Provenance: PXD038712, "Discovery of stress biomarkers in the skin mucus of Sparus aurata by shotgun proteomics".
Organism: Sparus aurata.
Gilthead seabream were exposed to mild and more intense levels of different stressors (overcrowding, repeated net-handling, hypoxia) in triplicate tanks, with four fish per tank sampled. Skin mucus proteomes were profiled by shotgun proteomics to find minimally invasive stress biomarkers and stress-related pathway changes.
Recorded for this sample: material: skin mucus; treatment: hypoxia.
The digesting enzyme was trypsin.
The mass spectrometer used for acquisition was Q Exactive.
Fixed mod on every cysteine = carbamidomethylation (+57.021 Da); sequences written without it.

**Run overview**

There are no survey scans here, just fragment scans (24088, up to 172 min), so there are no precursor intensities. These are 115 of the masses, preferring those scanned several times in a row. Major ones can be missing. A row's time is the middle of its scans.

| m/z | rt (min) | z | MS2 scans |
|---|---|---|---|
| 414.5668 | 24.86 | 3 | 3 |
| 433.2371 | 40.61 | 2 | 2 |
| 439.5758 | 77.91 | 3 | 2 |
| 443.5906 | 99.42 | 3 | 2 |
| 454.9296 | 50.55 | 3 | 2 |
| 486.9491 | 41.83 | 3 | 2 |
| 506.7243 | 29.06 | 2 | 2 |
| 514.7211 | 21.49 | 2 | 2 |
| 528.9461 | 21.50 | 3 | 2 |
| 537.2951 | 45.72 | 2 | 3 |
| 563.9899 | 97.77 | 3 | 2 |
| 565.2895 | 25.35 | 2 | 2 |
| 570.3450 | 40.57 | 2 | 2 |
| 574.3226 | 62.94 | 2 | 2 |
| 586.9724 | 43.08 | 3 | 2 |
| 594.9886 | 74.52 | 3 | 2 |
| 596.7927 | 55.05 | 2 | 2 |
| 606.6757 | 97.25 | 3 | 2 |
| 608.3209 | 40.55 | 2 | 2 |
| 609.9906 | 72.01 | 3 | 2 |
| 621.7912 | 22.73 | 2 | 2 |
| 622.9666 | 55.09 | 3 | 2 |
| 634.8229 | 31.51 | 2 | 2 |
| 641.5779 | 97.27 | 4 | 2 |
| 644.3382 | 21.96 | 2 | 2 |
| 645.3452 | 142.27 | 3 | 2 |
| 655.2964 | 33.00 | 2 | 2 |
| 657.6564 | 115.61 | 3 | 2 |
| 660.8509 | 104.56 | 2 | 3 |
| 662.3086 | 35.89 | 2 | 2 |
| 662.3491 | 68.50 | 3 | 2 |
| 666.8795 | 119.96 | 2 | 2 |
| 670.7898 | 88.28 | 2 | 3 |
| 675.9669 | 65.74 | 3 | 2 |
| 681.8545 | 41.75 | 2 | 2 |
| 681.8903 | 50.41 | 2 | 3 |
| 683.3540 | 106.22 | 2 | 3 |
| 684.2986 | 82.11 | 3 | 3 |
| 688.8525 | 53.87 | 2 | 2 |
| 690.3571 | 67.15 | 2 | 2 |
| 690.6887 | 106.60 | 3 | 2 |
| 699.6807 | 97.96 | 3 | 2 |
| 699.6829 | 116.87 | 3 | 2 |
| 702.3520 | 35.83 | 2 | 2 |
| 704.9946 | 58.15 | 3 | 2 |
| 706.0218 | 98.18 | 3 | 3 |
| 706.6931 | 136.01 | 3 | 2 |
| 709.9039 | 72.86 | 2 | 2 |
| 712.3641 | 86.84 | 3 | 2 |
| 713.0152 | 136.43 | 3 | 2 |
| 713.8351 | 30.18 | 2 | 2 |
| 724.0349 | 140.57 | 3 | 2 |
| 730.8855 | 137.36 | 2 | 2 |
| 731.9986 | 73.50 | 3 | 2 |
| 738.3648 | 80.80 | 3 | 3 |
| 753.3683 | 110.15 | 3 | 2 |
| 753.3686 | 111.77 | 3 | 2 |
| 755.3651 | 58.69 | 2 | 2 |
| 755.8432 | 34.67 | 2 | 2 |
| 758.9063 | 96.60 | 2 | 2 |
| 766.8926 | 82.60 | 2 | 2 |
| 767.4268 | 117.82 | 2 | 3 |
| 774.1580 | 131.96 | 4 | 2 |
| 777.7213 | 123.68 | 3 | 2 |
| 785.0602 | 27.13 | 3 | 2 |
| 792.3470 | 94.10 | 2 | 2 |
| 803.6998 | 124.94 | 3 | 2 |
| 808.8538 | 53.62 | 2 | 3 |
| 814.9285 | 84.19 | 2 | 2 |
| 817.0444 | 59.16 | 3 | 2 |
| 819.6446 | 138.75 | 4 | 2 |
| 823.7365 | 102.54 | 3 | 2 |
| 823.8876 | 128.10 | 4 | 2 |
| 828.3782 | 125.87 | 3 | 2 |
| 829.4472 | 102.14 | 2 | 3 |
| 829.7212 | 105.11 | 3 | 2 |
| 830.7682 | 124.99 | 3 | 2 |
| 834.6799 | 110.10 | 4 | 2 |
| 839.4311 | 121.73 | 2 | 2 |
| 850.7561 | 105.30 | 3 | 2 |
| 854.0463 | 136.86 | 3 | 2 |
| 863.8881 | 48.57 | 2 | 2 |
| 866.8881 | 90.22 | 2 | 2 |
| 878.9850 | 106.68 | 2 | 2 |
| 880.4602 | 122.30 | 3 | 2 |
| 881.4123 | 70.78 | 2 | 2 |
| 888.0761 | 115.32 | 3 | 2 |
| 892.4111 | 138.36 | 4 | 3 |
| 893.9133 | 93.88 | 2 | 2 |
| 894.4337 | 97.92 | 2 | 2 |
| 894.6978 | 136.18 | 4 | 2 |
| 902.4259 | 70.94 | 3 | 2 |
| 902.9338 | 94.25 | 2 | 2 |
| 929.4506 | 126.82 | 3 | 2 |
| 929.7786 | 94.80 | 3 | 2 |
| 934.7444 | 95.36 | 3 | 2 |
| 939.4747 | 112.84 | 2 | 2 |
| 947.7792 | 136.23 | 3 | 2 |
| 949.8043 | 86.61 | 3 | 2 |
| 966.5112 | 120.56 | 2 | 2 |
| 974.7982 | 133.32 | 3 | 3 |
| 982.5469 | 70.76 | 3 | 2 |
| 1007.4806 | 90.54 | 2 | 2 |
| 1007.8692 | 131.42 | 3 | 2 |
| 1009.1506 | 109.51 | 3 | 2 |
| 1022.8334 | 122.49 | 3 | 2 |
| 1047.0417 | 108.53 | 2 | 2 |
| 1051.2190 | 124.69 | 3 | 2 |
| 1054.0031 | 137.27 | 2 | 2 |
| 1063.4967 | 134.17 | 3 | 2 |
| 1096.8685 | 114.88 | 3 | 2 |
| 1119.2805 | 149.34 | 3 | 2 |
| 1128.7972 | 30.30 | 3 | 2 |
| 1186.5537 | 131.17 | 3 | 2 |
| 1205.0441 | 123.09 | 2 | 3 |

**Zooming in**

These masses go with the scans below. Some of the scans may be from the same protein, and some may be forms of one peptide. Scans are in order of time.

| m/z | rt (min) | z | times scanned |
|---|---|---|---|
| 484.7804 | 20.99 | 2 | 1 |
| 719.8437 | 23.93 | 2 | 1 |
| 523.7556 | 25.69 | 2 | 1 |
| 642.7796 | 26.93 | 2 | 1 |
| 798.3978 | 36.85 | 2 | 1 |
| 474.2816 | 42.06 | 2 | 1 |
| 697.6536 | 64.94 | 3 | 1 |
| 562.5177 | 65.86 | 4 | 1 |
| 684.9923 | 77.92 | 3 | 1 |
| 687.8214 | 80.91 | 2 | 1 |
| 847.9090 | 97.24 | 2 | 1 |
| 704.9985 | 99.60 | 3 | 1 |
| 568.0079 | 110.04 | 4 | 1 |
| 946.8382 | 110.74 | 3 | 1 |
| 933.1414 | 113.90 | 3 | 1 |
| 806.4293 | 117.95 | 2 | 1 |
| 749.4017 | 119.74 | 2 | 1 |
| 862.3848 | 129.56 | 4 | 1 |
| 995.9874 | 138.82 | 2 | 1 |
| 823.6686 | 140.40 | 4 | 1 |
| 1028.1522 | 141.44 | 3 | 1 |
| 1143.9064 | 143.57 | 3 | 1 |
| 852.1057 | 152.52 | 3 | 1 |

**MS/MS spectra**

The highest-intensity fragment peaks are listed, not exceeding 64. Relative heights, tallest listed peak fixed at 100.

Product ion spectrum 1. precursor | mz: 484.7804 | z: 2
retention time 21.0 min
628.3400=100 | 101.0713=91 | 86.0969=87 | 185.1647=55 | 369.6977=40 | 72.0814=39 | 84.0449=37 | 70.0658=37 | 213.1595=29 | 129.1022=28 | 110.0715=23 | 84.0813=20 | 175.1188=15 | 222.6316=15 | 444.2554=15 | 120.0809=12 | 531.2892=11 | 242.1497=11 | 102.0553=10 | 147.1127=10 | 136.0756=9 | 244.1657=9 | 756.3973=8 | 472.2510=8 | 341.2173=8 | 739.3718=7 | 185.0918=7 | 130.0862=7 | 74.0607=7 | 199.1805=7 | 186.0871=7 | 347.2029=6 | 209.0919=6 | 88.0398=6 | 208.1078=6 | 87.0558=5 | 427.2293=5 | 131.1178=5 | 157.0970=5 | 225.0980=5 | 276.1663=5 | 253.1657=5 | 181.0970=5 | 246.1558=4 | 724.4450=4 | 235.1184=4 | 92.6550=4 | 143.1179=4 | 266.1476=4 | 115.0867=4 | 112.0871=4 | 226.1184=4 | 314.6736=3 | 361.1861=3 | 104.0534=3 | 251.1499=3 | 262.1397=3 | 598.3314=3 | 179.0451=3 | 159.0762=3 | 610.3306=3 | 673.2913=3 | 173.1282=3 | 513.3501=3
Suggested sequence: VLQPSPATR
Est. probability: 99%
What each peak is:
628.3400,y6+
101.0713,immonium Q
86.0969,immonium L/I
185.1647,a2+
369.6977,y7-H2O++
72.0814,immonium V
84.0449,immonium Q-NH3
70.0658,immonium P
213.1595,b2+
175.1188,y1+
222.6316,y4++
444.2554,y4+
531.2892,y5+
242.1497,int LQ
756.3973,y7+
341.2173,b3+
739.3718,y7-NH3+
185.0918,int PS
74.0607,immonium T
347.2029,y3+
427.2293,y4-NH3+
157.0970,int PS-CO
276.1663,y2+
266.1476,y5++
112.0871,immonium R-NH3
226.1184,int QP
314.6736,y6++
610.3306,y6-H2O+

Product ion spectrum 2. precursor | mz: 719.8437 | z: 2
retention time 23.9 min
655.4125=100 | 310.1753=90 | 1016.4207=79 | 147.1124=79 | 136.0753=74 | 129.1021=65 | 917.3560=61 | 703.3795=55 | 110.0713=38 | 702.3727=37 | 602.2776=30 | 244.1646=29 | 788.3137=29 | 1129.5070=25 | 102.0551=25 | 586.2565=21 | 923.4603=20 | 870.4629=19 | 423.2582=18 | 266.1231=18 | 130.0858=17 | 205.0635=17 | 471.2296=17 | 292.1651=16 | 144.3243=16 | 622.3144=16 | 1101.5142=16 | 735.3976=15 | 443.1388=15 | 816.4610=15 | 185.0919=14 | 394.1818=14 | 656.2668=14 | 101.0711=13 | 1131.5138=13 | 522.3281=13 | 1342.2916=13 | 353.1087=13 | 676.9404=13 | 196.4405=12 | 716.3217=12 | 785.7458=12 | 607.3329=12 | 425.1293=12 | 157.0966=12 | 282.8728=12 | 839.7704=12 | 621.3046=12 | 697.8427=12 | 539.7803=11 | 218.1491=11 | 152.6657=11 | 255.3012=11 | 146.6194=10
Suggested sequence: RQADDSDEVIYK
Est. probability: 99%
What each peak is:
310.1753,y2+
1016.4207,b9+
147.1124,y1+
136.0753,immonium Y
129.1021,y1-H2O+
917.3560,b8+
788.3137,b7+
1129.5070,b10+
102.0551,immonium E
586.2565,b5+
423.2582,y3+
130.0858,y1-NH3+
471.2296,b4+
292.1651,y2-H2O+
1101.5142,a10+
656.2668,b6-NH3+
101.0711,immonium Q
522.3281,y4+

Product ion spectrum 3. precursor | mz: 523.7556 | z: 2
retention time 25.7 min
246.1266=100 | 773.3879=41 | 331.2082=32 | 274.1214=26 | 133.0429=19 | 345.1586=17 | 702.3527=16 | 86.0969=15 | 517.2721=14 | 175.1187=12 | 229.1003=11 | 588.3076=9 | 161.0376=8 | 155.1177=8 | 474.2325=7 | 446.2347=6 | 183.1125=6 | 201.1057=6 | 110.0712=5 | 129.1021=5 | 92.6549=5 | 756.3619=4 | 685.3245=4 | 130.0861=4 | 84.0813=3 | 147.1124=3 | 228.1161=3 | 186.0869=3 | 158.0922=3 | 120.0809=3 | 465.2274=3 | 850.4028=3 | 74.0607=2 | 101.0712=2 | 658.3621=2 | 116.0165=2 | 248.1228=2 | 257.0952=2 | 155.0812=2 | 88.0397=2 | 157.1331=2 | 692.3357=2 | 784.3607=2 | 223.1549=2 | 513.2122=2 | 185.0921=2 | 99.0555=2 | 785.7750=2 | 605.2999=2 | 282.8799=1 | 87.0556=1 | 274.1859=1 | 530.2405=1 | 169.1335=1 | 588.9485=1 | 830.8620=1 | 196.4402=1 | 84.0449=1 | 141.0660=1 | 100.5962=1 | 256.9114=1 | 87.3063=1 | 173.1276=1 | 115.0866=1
Suggested sequence: CLANAADGVR
Est. probability: 99%
What each peak is:
246.1266,a2+
773.3879,y8+
331.2082,y3+
274.1214,b2+
133.0429,a1+
345.1586,b3+
702.3527,y7+
86.0969,immonium L/I
517.2721,y5+
175.1187,y1+
588.3076,y6+
446.2347,y4+
756.3619,y8-NH3+
685.3245,y7-NH3+
186.0869,int AN
158.0922,y1-NH3+
88.0397,immonium D
513.2122,b5-NH3+
87.0556,immonium N
274.1859,y2+
530.2405,b5+

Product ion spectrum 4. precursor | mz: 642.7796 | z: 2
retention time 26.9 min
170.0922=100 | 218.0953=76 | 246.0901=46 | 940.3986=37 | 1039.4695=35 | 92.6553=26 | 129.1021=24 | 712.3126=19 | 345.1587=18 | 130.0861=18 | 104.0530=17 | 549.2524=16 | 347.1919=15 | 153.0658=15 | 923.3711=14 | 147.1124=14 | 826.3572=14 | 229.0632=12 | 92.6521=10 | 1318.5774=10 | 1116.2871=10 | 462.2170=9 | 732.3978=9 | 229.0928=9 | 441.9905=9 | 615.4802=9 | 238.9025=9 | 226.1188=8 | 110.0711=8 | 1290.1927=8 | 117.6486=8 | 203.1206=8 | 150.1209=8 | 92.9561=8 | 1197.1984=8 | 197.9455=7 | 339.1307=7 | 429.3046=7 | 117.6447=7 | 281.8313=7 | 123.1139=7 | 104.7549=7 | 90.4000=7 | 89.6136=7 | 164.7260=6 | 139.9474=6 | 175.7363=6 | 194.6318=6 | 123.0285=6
Suggested sequence: NMVNNYSDAEK
Est. probability: 99%
What each peak is:
218.0953,a2+
246.0901,b2+
940.3986,y8+
1039.4695,y9+
129.1021,y1-H2O+
712.3126,y6+
345.1587,b3+
130.0861,y1-NH3+
104.0530,immonium M
549.2524,y5+
347.1919,y3+
923.3711,y8-NH3+
147.1124,y1+
826.3572,y7+
229.0632,b2-NH3+
462.2170,y4+
229.0928,int NN

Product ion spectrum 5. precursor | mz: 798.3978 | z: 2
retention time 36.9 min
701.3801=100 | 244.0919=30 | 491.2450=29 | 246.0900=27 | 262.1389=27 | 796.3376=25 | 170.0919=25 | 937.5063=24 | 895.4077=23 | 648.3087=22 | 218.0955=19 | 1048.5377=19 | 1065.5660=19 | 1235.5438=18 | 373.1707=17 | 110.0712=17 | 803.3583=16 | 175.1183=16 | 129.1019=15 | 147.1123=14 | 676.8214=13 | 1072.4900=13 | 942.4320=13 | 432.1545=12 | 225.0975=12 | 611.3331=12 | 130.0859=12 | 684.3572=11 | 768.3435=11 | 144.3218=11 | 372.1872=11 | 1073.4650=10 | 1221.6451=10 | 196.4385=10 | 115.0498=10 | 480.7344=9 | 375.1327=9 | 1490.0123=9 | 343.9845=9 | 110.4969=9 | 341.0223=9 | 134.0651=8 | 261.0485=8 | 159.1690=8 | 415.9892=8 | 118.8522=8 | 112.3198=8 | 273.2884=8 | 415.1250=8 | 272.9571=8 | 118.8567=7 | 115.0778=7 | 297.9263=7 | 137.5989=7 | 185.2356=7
Suggested sequence: NMEGVQHVPLTQDK
Est. probability: 99%
What each peak is:
701.3801,y6+
244.0919,int QD
491.2450,y4+
246.0900,b2+
262.1389,y2+
796.3376,b7+
937.5063,y8+
895.4077,b8+
218.0955,a2+
1048.5377,y9-NH3+
1065.5660,y9+
373.1707,y3-NH3+
110.0712,immonium H
129.1019,y1-H2O+
147.1123,y1+
432.1545,b4+
611.3331,y11++
130.0859,y1-NH3+
684.3572,y6-NH3+
768.3435,a7+
372.1872,y3-H2O+
1221.6451,y11+
375.1327,b3+
415.1250,b4-NH3+

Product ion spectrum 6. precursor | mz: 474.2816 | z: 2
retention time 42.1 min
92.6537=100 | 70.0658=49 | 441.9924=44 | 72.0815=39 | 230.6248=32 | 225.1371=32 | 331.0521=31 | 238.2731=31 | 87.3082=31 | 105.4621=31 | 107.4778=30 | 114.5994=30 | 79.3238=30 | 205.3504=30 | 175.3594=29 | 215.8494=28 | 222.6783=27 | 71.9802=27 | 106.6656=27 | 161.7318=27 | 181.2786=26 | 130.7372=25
Suggested sequence: none found

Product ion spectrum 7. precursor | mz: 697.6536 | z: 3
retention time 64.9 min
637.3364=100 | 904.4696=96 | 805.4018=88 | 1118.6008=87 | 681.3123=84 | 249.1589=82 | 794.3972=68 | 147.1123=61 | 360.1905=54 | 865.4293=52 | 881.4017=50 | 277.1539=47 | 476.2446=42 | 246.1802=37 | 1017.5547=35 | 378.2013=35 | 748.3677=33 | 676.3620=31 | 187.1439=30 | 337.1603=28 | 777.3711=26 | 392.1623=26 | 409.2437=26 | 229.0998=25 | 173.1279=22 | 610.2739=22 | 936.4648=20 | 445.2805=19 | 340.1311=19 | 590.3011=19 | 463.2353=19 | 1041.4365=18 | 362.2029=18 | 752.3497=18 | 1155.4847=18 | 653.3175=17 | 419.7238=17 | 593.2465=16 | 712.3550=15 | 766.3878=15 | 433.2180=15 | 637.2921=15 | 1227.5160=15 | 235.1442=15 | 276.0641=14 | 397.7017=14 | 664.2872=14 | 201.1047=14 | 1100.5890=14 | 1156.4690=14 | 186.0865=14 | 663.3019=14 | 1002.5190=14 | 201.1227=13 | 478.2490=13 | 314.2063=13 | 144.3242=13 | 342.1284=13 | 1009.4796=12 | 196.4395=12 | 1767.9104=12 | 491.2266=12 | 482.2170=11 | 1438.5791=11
Suggested sequence: QAHLCALAANCDEPMYVK
Est. probability: 99%
What each peak is:
637.3364,y5+
681.3123,b6+
794.3972,b7+
147.1123,y1+
865.4293,b8+
881.4017,y7+
246.1802,y2+
748.3677,y6-H2O+
337.1603,b3+
777.3711,b7-NH3+
392.1623,int PMY
409.2437,y3+
610.2739,b5+
936.4648,b9+
1041.4365,y8+
1155.4847,y9+
653.3175,a6+
593.2465,b5-NH3+
766.3878,y6+
433.2180,b8++
397.7017,b7++
664.2872,b6-NH3+
342.1284,int DEP
482.2170,int AHLC

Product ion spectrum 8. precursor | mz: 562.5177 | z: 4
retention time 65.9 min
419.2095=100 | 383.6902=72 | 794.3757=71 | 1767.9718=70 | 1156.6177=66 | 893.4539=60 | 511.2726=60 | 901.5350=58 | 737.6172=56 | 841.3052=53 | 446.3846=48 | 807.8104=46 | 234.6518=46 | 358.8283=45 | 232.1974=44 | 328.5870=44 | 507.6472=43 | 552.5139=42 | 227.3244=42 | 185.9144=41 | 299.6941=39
Suggested sequence: RQAHLCALAANCDEPMYVK
Est. probability: 60%
What each peak is:
419.2095,b7++
383.6902,b6++
511.2726,b9++

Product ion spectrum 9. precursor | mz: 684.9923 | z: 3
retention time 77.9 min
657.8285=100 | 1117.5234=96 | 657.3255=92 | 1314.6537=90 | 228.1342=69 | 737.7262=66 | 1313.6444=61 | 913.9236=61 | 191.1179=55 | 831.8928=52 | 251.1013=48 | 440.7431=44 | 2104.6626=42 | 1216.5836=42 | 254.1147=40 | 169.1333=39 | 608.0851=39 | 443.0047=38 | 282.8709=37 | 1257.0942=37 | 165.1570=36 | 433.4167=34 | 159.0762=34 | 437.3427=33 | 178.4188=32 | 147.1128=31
Suggested sequence: GAVYSFDPVGSYQRDTYK
Est. probability: 90%
What each peak is:
657.8285,y11++ 13C
1117.5234,y9+
657.3255,y11++
1314.6537,y11+ 13C
228.1342,b3+
1313.6444,y11+
831.8928,y14++
1216.5836,y10+
147.1128,y1+

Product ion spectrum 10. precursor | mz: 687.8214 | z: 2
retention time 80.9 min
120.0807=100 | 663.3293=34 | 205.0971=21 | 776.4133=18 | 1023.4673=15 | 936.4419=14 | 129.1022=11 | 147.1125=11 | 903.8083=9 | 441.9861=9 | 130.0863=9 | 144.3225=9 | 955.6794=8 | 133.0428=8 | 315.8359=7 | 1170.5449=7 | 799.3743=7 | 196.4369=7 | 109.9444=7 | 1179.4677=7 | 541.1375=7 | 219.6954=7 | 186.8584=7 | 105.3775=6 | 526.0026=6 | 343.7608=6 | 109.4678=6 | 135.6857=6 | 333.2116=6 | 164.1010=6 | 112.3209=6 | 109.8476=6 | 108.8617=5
Suggested sequence: FGFSCLGGTDSVK
Est. probability: 99%
What each peak is:
120.0807,immonium F
663.3293,y7+
205.0971,b2+
776.4133,y8+
1023.4673,y10+
936.4419,y9+
129.1022,y1-H2O+
147.1125,y1+
130.0863,y1-NH3+
133.0428,immonium C(cam)
1170.5449,y11+
333.2116,y3+

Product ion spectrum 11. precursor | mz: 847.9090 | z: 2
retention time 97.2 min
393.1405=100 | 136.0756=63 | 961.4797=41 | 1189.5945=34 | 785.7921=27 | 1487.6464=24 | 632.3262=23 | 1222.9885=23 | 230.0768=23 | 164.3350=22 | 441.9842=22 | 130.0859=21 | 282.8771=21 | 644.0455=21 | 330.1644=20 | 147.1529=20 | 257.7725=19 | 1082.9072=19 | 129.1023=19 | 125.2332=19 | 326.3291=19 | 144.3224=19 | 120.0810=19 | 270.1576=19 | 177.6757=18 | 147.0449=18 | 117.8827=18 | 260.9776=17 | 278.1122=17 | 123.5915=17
Suggested sequence: YNDIDLTIDEEINK
Est. probability: 90%
What each peak is:
393.1405,b3+
136.0756,immonium Y
961.4797,y8+
1189.5945,y10+
632.3262,y5+
130.0859,y1-NH3+
330.1644,int DLT
129.1023,y1-H2O+
278.1122,b2+

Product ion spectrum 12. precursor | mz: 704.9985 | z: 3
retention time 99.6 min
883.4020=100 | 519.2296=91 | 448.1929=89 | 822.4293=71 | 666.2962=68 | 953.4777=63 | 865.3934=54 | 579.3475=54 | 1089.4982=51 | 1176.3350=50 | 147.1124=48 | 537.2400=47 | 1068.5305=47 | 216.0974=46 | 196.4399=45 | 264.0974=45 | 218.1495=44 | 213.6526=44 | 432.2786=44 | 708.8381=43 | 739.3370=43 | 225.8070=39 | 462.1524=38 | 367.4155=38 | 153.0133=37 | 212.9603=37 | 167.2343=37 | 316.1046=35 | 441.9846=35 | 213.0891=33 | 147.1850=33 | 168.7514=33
Suggested sequence: EGAAHAFAQYNMDQFTLAK
Est. probability: 90%
What each peak is:
883.4020,b9+
519.2296,b6-H2O+
448.1929,b5-H2O+
822.4293,y7+
666.2962,b7-H2O+
953.4777,y8+
865.3934,b9-H2O+
579.3475,y5+
147.1124,y1+
537.2400,b6+
218.1495,y2+
432.2786,y4+

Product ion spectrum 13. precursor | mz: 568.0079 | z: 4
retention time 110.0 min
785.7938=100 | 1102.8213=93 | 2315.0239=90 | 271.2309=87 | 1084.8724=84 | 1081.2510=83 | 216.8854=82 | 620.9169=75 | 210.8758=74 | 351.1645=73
Suggested sequence: MPQLSSGGGDDLGANDEM(ox)IAFK
Est. probability: 40%
Alternatives: M(ox)PQLSSGGGDDLGANDEMIAFK, 20%
What each peak is for the leading candidate: no ion series assigned

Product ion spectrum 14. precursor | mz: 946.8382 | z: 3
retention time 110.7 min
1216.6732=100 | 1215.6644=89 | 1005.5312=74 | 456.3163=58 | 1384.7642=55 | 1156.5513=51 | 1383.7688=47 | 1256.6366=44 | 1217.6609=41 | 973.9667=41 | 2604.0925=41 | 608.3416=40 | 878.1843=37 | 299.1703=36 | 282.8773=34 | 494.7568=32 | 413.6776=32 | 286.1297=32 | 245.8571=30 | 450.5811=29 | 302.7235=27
Suggested sequence: LGQLGQGSQTDAVLSPAPISYNGQPLVK
Est. probability: 60%
What each peak is:
1216.6732,y11+ 13C
1215.6644,y11+
1005.5312,y9+
456.3163,y4+
1384.7642,y13+ 13C
1156.5513,b12+
1383.7688,y13+
608.3416,y11++
299.1703,b3+
494.7568,y9-NH3++

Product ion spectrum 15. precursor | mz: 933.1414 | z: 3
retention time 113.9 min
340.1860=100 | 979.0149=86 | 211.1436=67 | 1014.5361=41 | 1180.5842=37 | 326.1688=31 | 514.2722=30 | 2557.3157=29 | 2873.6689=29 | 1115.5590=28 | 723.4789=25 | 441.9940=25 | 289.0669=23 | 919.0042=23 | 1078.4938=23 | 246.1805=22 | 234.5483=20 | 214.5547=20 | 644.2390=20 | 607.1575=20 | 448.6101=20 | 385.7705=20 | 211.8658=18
Suggested sequence: DLPLESDAPSSPVIYPRDEVELEVK
Est. probability: 60%
What each peak is:
340.1860,int PLE
979.0149,y17++
1014.5361,y18++
326.1688,b3+
1115.5590,y20++
246.1805,y2+

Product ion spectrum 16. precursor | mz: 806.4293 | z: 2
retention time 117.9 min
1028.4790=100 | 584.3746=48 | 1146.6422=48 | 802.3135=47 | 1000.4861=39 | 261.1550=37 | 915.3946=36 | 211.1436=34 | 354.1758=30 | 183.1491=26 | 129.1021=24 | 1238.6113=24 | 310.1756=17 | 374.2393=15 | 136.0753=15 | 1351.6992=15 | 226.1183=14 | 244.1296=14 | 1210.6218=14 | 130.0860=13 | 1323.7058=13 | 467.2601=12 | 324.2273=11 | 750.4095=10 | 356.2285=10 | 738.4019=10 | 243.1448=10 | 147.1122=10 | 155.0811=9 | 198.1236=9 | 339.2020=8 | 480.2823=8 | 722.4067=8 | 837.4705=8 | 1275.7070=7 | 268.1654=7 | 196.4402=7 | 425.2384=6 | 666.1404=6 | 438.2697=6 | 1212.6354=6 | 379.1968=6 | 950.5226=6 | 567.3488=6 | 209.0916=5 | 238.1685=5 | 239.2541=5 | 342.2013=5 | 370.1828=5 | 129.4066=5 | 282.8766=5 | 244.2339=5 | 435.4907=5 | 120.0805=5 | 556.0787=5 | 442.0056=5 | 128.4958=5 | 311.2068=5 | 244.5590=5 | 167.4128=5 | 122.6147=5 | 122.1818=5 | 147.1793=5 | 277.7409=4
Suggested sequence: (ac)-GNRGMEDLIPLINK
Est. probability: 99%
What each peak is:
1028.4790,b9+
584.3746,y5+
802.3135,b7+
1000.4861,a9+
261.1550,y2+
915.3946,b8+
129.1021,y1-H2O+
1238.6113,b11+
374.2393,y3+
1351.6992,b12+
244.1296,y2-NH3+
1210.6218,a11+
130.0860,y1-NH3+
1323.7058,a12+
324.2273,int LIP
356.2285,y3-H2O+
243.1448,y2-H2O+
147.1122,y1+
438.2697,int PLIN
567.3488,y5-NH3+
342.2013,int DLI
370.1828,b3+
Probably mixed in: LPGAQPVEVLEAVYK, charge 2, m/z 806.95; its peaks: b2+ 211.1436, b3+ 268.1654, y2+ 310.1756, b4+ 339.2020, b5+ 467.2601, y4+ 480.2823, y6+ 722.4067, y8+ 950.5226, y10+ 1146.6422

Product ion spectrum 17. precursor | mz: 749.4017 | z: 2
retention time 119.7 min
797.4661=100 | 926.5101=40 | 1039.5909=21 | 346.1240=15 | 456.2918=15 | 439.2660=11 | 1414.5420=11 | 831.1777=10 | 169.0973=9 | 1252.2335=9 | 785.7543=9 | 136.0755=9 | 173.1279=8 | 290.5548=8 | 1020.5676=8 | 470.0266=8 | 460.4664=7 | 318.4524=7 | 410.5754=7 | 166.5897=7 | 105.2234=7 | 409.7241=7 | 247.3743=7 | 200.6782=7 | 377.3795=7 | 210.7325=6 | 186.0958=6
Suggested sequence: ESELLEPLMPAIR
Est. probability: 90%
What each peak is:
797.4661,y7+
926.5101,y8+
1039.5909,y9+
346.1240,b3+
456.2918,y4+
439.2660,y4-NH3+
169.0973,int PA

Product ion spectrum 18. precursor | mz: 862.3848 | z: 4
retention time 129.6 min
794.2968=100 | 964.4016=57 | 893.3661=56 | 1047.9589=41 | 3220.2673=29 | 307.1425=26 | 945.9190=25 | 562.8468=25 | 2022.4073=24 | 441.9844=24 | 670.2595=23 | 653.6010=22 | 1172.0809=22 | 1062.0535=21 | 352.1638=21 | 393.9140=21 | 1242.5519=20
Suggested sequence: FGFSCLGGTDSVKHENEIDLFEAVDENECK
Est. probability: 60%
What each peak is:
794.2968,y6+
964.4016,y8+
893.3661,y7+
307.1425,y2+
352.1638,b3+

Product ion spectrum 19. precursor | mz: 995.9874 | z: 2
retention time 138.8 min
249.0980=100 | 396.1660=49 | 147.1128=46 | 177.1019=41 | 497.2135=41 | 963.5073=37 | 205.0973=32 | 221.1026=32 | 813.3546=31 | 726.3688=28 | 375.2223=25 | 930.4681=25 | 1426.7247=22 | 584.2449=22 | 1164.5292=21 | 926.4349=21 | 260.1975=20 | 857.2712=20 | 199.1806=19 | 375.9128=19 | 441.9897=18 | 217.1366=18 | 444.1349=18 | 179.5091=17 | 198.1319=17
Suggested sequence: (pyro)-QHFTSTQLLDYALDVEK
Est. probability: 99%
What each peak is:
249.0980,b2+
396.1660,b3+
147.1128,y1+
497.2135,b4+
221.1026,a2+
813.3546,b7+
375.2223,y3+
584.2449,b5+
926.4349,b8+

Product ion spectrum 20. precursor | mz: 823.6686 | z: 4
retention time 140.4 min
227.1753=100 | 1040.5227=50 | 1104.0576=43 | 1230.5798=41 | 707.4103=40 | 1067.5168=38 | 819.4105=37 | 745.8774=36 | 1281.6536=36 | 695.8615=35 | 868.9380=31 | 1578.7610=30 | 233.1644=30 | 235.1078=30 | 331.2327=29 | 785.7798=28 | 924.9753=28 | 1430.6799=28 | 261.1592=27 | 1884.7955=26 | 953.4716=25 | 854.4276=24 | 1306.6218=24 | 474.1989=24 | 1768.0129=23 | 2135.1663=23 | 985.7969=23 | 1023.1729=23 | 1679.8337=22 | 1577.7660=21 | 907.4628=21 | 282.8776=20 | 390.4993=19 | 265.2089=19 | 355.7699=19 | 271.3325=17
Suggested sequence: ILLNNDNLLREGAAHAFAQYNMDQFTLAK
Est. probability: 90%
What each peak is:
227.1753,b2+
1104.0576,b20-H2O++
1230.5798,y10+
707.4103,y6+
1067.5168,y9+
819.4105,p-NH3++++
331.2327,y3+
1430.6799,b25++
953.4716,y8+

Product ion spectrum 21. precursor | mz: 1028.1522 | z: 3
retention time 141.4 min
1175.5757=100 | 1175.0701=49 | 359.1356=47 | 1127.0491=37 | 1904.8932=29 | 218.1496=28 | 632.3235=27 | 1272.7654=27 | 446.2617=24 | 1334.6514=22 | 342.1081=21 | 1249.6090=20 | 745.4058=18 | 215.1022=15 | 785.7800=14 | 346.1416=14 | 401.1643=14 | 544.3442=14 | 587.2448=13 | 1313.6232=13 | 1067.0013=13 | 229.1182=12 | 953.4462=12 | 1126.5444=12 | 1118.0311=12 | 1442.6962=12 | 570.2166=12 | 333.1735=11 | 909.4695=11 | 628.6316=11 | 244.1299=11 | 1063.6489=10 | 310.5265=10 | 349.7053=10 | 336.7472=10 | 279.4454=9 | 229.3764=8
Suggested sequence: WGDVEFPPPFGREAYPEEAYIADLDAK
Est. probability: 90%
What each peak is:
1175.5757,y21++ 13C
1175.0701,y21++
359.1356,b3+
218.1496,y2+
632.3235,y6+
446.2617,y4+
1334.6514,y12+
745.4058,y7+
401.1643,int GDVE
587.2448,b5+
1126.5444,y20++
1118.0311,y20-NH3++
333.1735,y3+

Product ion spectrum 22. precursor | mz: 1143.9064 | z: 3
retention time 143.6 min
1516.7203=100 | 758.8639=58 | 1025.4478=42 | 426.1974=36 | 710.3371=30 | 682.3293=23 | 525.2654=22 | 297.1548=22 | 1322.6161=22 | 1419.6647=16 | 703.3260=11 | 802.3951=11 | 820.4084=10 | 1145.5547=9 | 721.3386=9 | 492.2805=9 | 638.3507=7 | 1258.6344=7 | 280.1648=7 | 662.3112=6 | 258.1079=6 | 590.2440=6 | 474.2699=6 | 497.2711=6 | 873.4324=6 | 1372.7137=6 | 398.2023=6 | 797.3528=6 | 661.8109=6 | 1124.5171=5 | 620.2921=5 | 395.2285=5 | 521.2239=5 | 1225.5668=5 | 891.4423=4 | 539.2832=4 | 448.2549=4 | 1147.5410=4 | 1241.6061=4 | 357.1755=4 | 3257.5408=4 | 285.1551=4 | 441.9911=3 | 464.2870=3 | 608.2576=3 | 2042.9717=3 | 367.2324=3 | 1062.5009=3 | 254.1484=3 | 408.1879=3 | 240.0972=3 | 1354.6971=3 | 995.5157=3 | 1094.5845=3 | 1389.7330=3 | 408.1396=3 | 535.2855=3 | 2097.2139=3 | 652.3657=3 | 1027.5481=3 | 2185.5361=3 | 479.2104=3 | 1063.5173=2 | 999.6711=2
Suggested sequence: TVYDELVANGTIIPAQEVPPPTVPMDYSWAR
Est. probability: 99%
What each peak is:
1516.7203,y13+
758.8639,y13++
1025.4478,y8+
426.1974,int PAQE
710.3371,y12++
682.3293,y5+
525.2654,int PAQEV
297.1548,int PAQ
1322.6161,y11+
1419.6647,y12+
703.3260,b6-H2O+
802.3951,b7-H2O+
820.4084,b7+
721.3386,b6+
492.2805,int PPPTV
1258.6344,b12-H2O+
662.3112,y11++ 13C
258.1079,int QE
590.2440,b5-H2O+
873.4324,b8-H2O+
797.3528,y6+
661.8109,y11++
1124.5171,y9+
395.2285,int PPTV
521.2239,int YDEL
1225.5668,y10+
891.4423,b8+
357.1755,int QEV
285.1551,int VAN
608.2576,b5+
1062.5009,b10+
240.0972,int QE-H2O
1389.7330,b13+
408.1396,int YDE
479.2104,b4+

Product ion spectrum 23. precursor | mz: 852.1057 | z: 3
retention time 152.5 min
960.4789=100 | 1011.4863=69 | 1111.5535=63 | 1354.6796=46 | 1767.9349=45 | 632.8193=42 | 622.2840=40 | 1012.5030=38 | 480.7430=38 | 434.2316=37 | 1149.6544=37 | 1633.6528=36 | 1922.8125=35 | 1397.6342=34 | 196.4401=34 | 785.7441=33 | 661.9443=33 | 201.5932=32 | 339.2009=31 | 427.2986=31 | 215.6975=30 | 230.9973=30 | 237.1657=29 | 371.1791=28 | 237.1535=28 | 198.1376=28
Suggested sequence: (pyro)-QMLERLDAAVTAALQPLQAAMDSK
Est. probability: 60%
What each peak is:
960.4789,y9+
1011.4863,b9+
632.8193,b12-H2O++
622.2840,y6+
480.7430,y9++
339.2009,int LQP

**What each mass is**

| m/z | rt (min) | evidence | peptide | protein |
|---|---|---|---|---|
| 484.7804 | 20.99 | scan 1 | VLQPSPATR | rab11fip1a |
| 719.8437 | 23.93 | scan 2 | RQADDSDEVIYK | LMNB2 |
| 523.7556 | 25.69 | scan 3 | CLANAADGVR | NPEPL1 |
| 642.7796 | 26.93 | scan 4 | NMVNNYSDAEK | EPN2 |
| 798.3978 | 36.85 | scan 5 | NMEGVQHVPLTQDK | PSMB1 |
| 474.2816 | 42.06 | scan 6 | no label | - |
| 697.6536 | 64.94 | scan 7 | QAHLCALAANCDEPMYVK | RPS12 |
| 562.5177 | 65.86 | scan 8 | RQAHLCALAANCDEPMYVK (uncertain) | RPS12, if the peptide is right |
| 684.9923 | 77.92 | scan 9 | GAVYSFDPVGSYQRDTYK | PSMB1 |
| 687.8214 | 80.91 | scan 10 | FGFSCLGGTDSVK | ptges3b |
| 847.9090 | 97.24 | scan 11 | YNDIDLTIDEEINK | GCLC |
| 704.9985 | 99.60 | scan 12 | EGAAHAFAQYNMDQFTLAK | capza1a |
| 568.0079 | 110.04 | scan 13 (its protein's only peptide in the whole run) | MPQLSSGGGDDLGANDEM(ox)IAFK (only a guess) | TCF7, if the peptide is right (rests on one peptide) |
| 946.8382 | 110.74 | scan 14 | LGQLGQGSQTDAVLSPAPISYNGQPLVK (uncertain) | RCC2, if the peptide is right |
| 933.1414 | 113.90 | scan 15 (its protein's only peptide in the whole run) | DLPLESDAPSSPVIYPRDEVELEVK (uncertain) | HLA class II histocompatibility antigen, DP alpha 1 chain-like (A0A671TW68), if the peptide is right (rests on one peptide) |
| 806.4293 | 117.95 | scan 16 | (ac)-GNRGMEDLIPLINK | DNM2 |
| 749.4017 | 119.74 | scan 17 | ESELLEPLMPAIR | COPB1 |
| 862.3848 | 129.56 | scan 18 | FGFSCLGGTDSVKHENEIDLFEAVDENECK (uncertain) | ptges3b, if the peptide is right |
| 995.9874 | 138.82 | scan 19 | (pyro)-QHFTSTQLLDYALDVEK | ACLY |
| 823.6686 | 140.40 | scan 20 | ILLNNDNLLREGAAHAFAQYNMDQFTLAK | capza1a |
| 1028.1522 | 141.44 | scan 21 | WGDVEFPPPFGREAYPEEAYIADLDAK | ACLY |
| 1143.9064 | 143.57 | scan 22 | TVYDELVANGTIIPAQEVPPPTVPMDYSWAR | ACLY |
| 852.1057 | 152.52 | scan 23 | (pyro)-QMLERLDAAVTAALQPLQAAMDSK (uncertain) | CARS1, if the peptide is right |

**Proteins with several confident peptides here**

- Scans 5 and 9: 2 peptides of Proteasome subunit beta (PSMB1, A0A671U3W2). These scans cover residues 143-160 and 181-194 of its 237 residues.
- Scans 12 and 20: 2 peptides of F-actin-capping protein subunit alpha (capza1a, A0A671TI53). These scans cover residues 37-65 of its 285 residues.
- Scans 19, 21 and 22: 3 peptides of ATP-citrate synthase (ACLY, A0A671Y113). These scans cover residues 234-260, 801-831 and 998-1014 of its 1103 residues.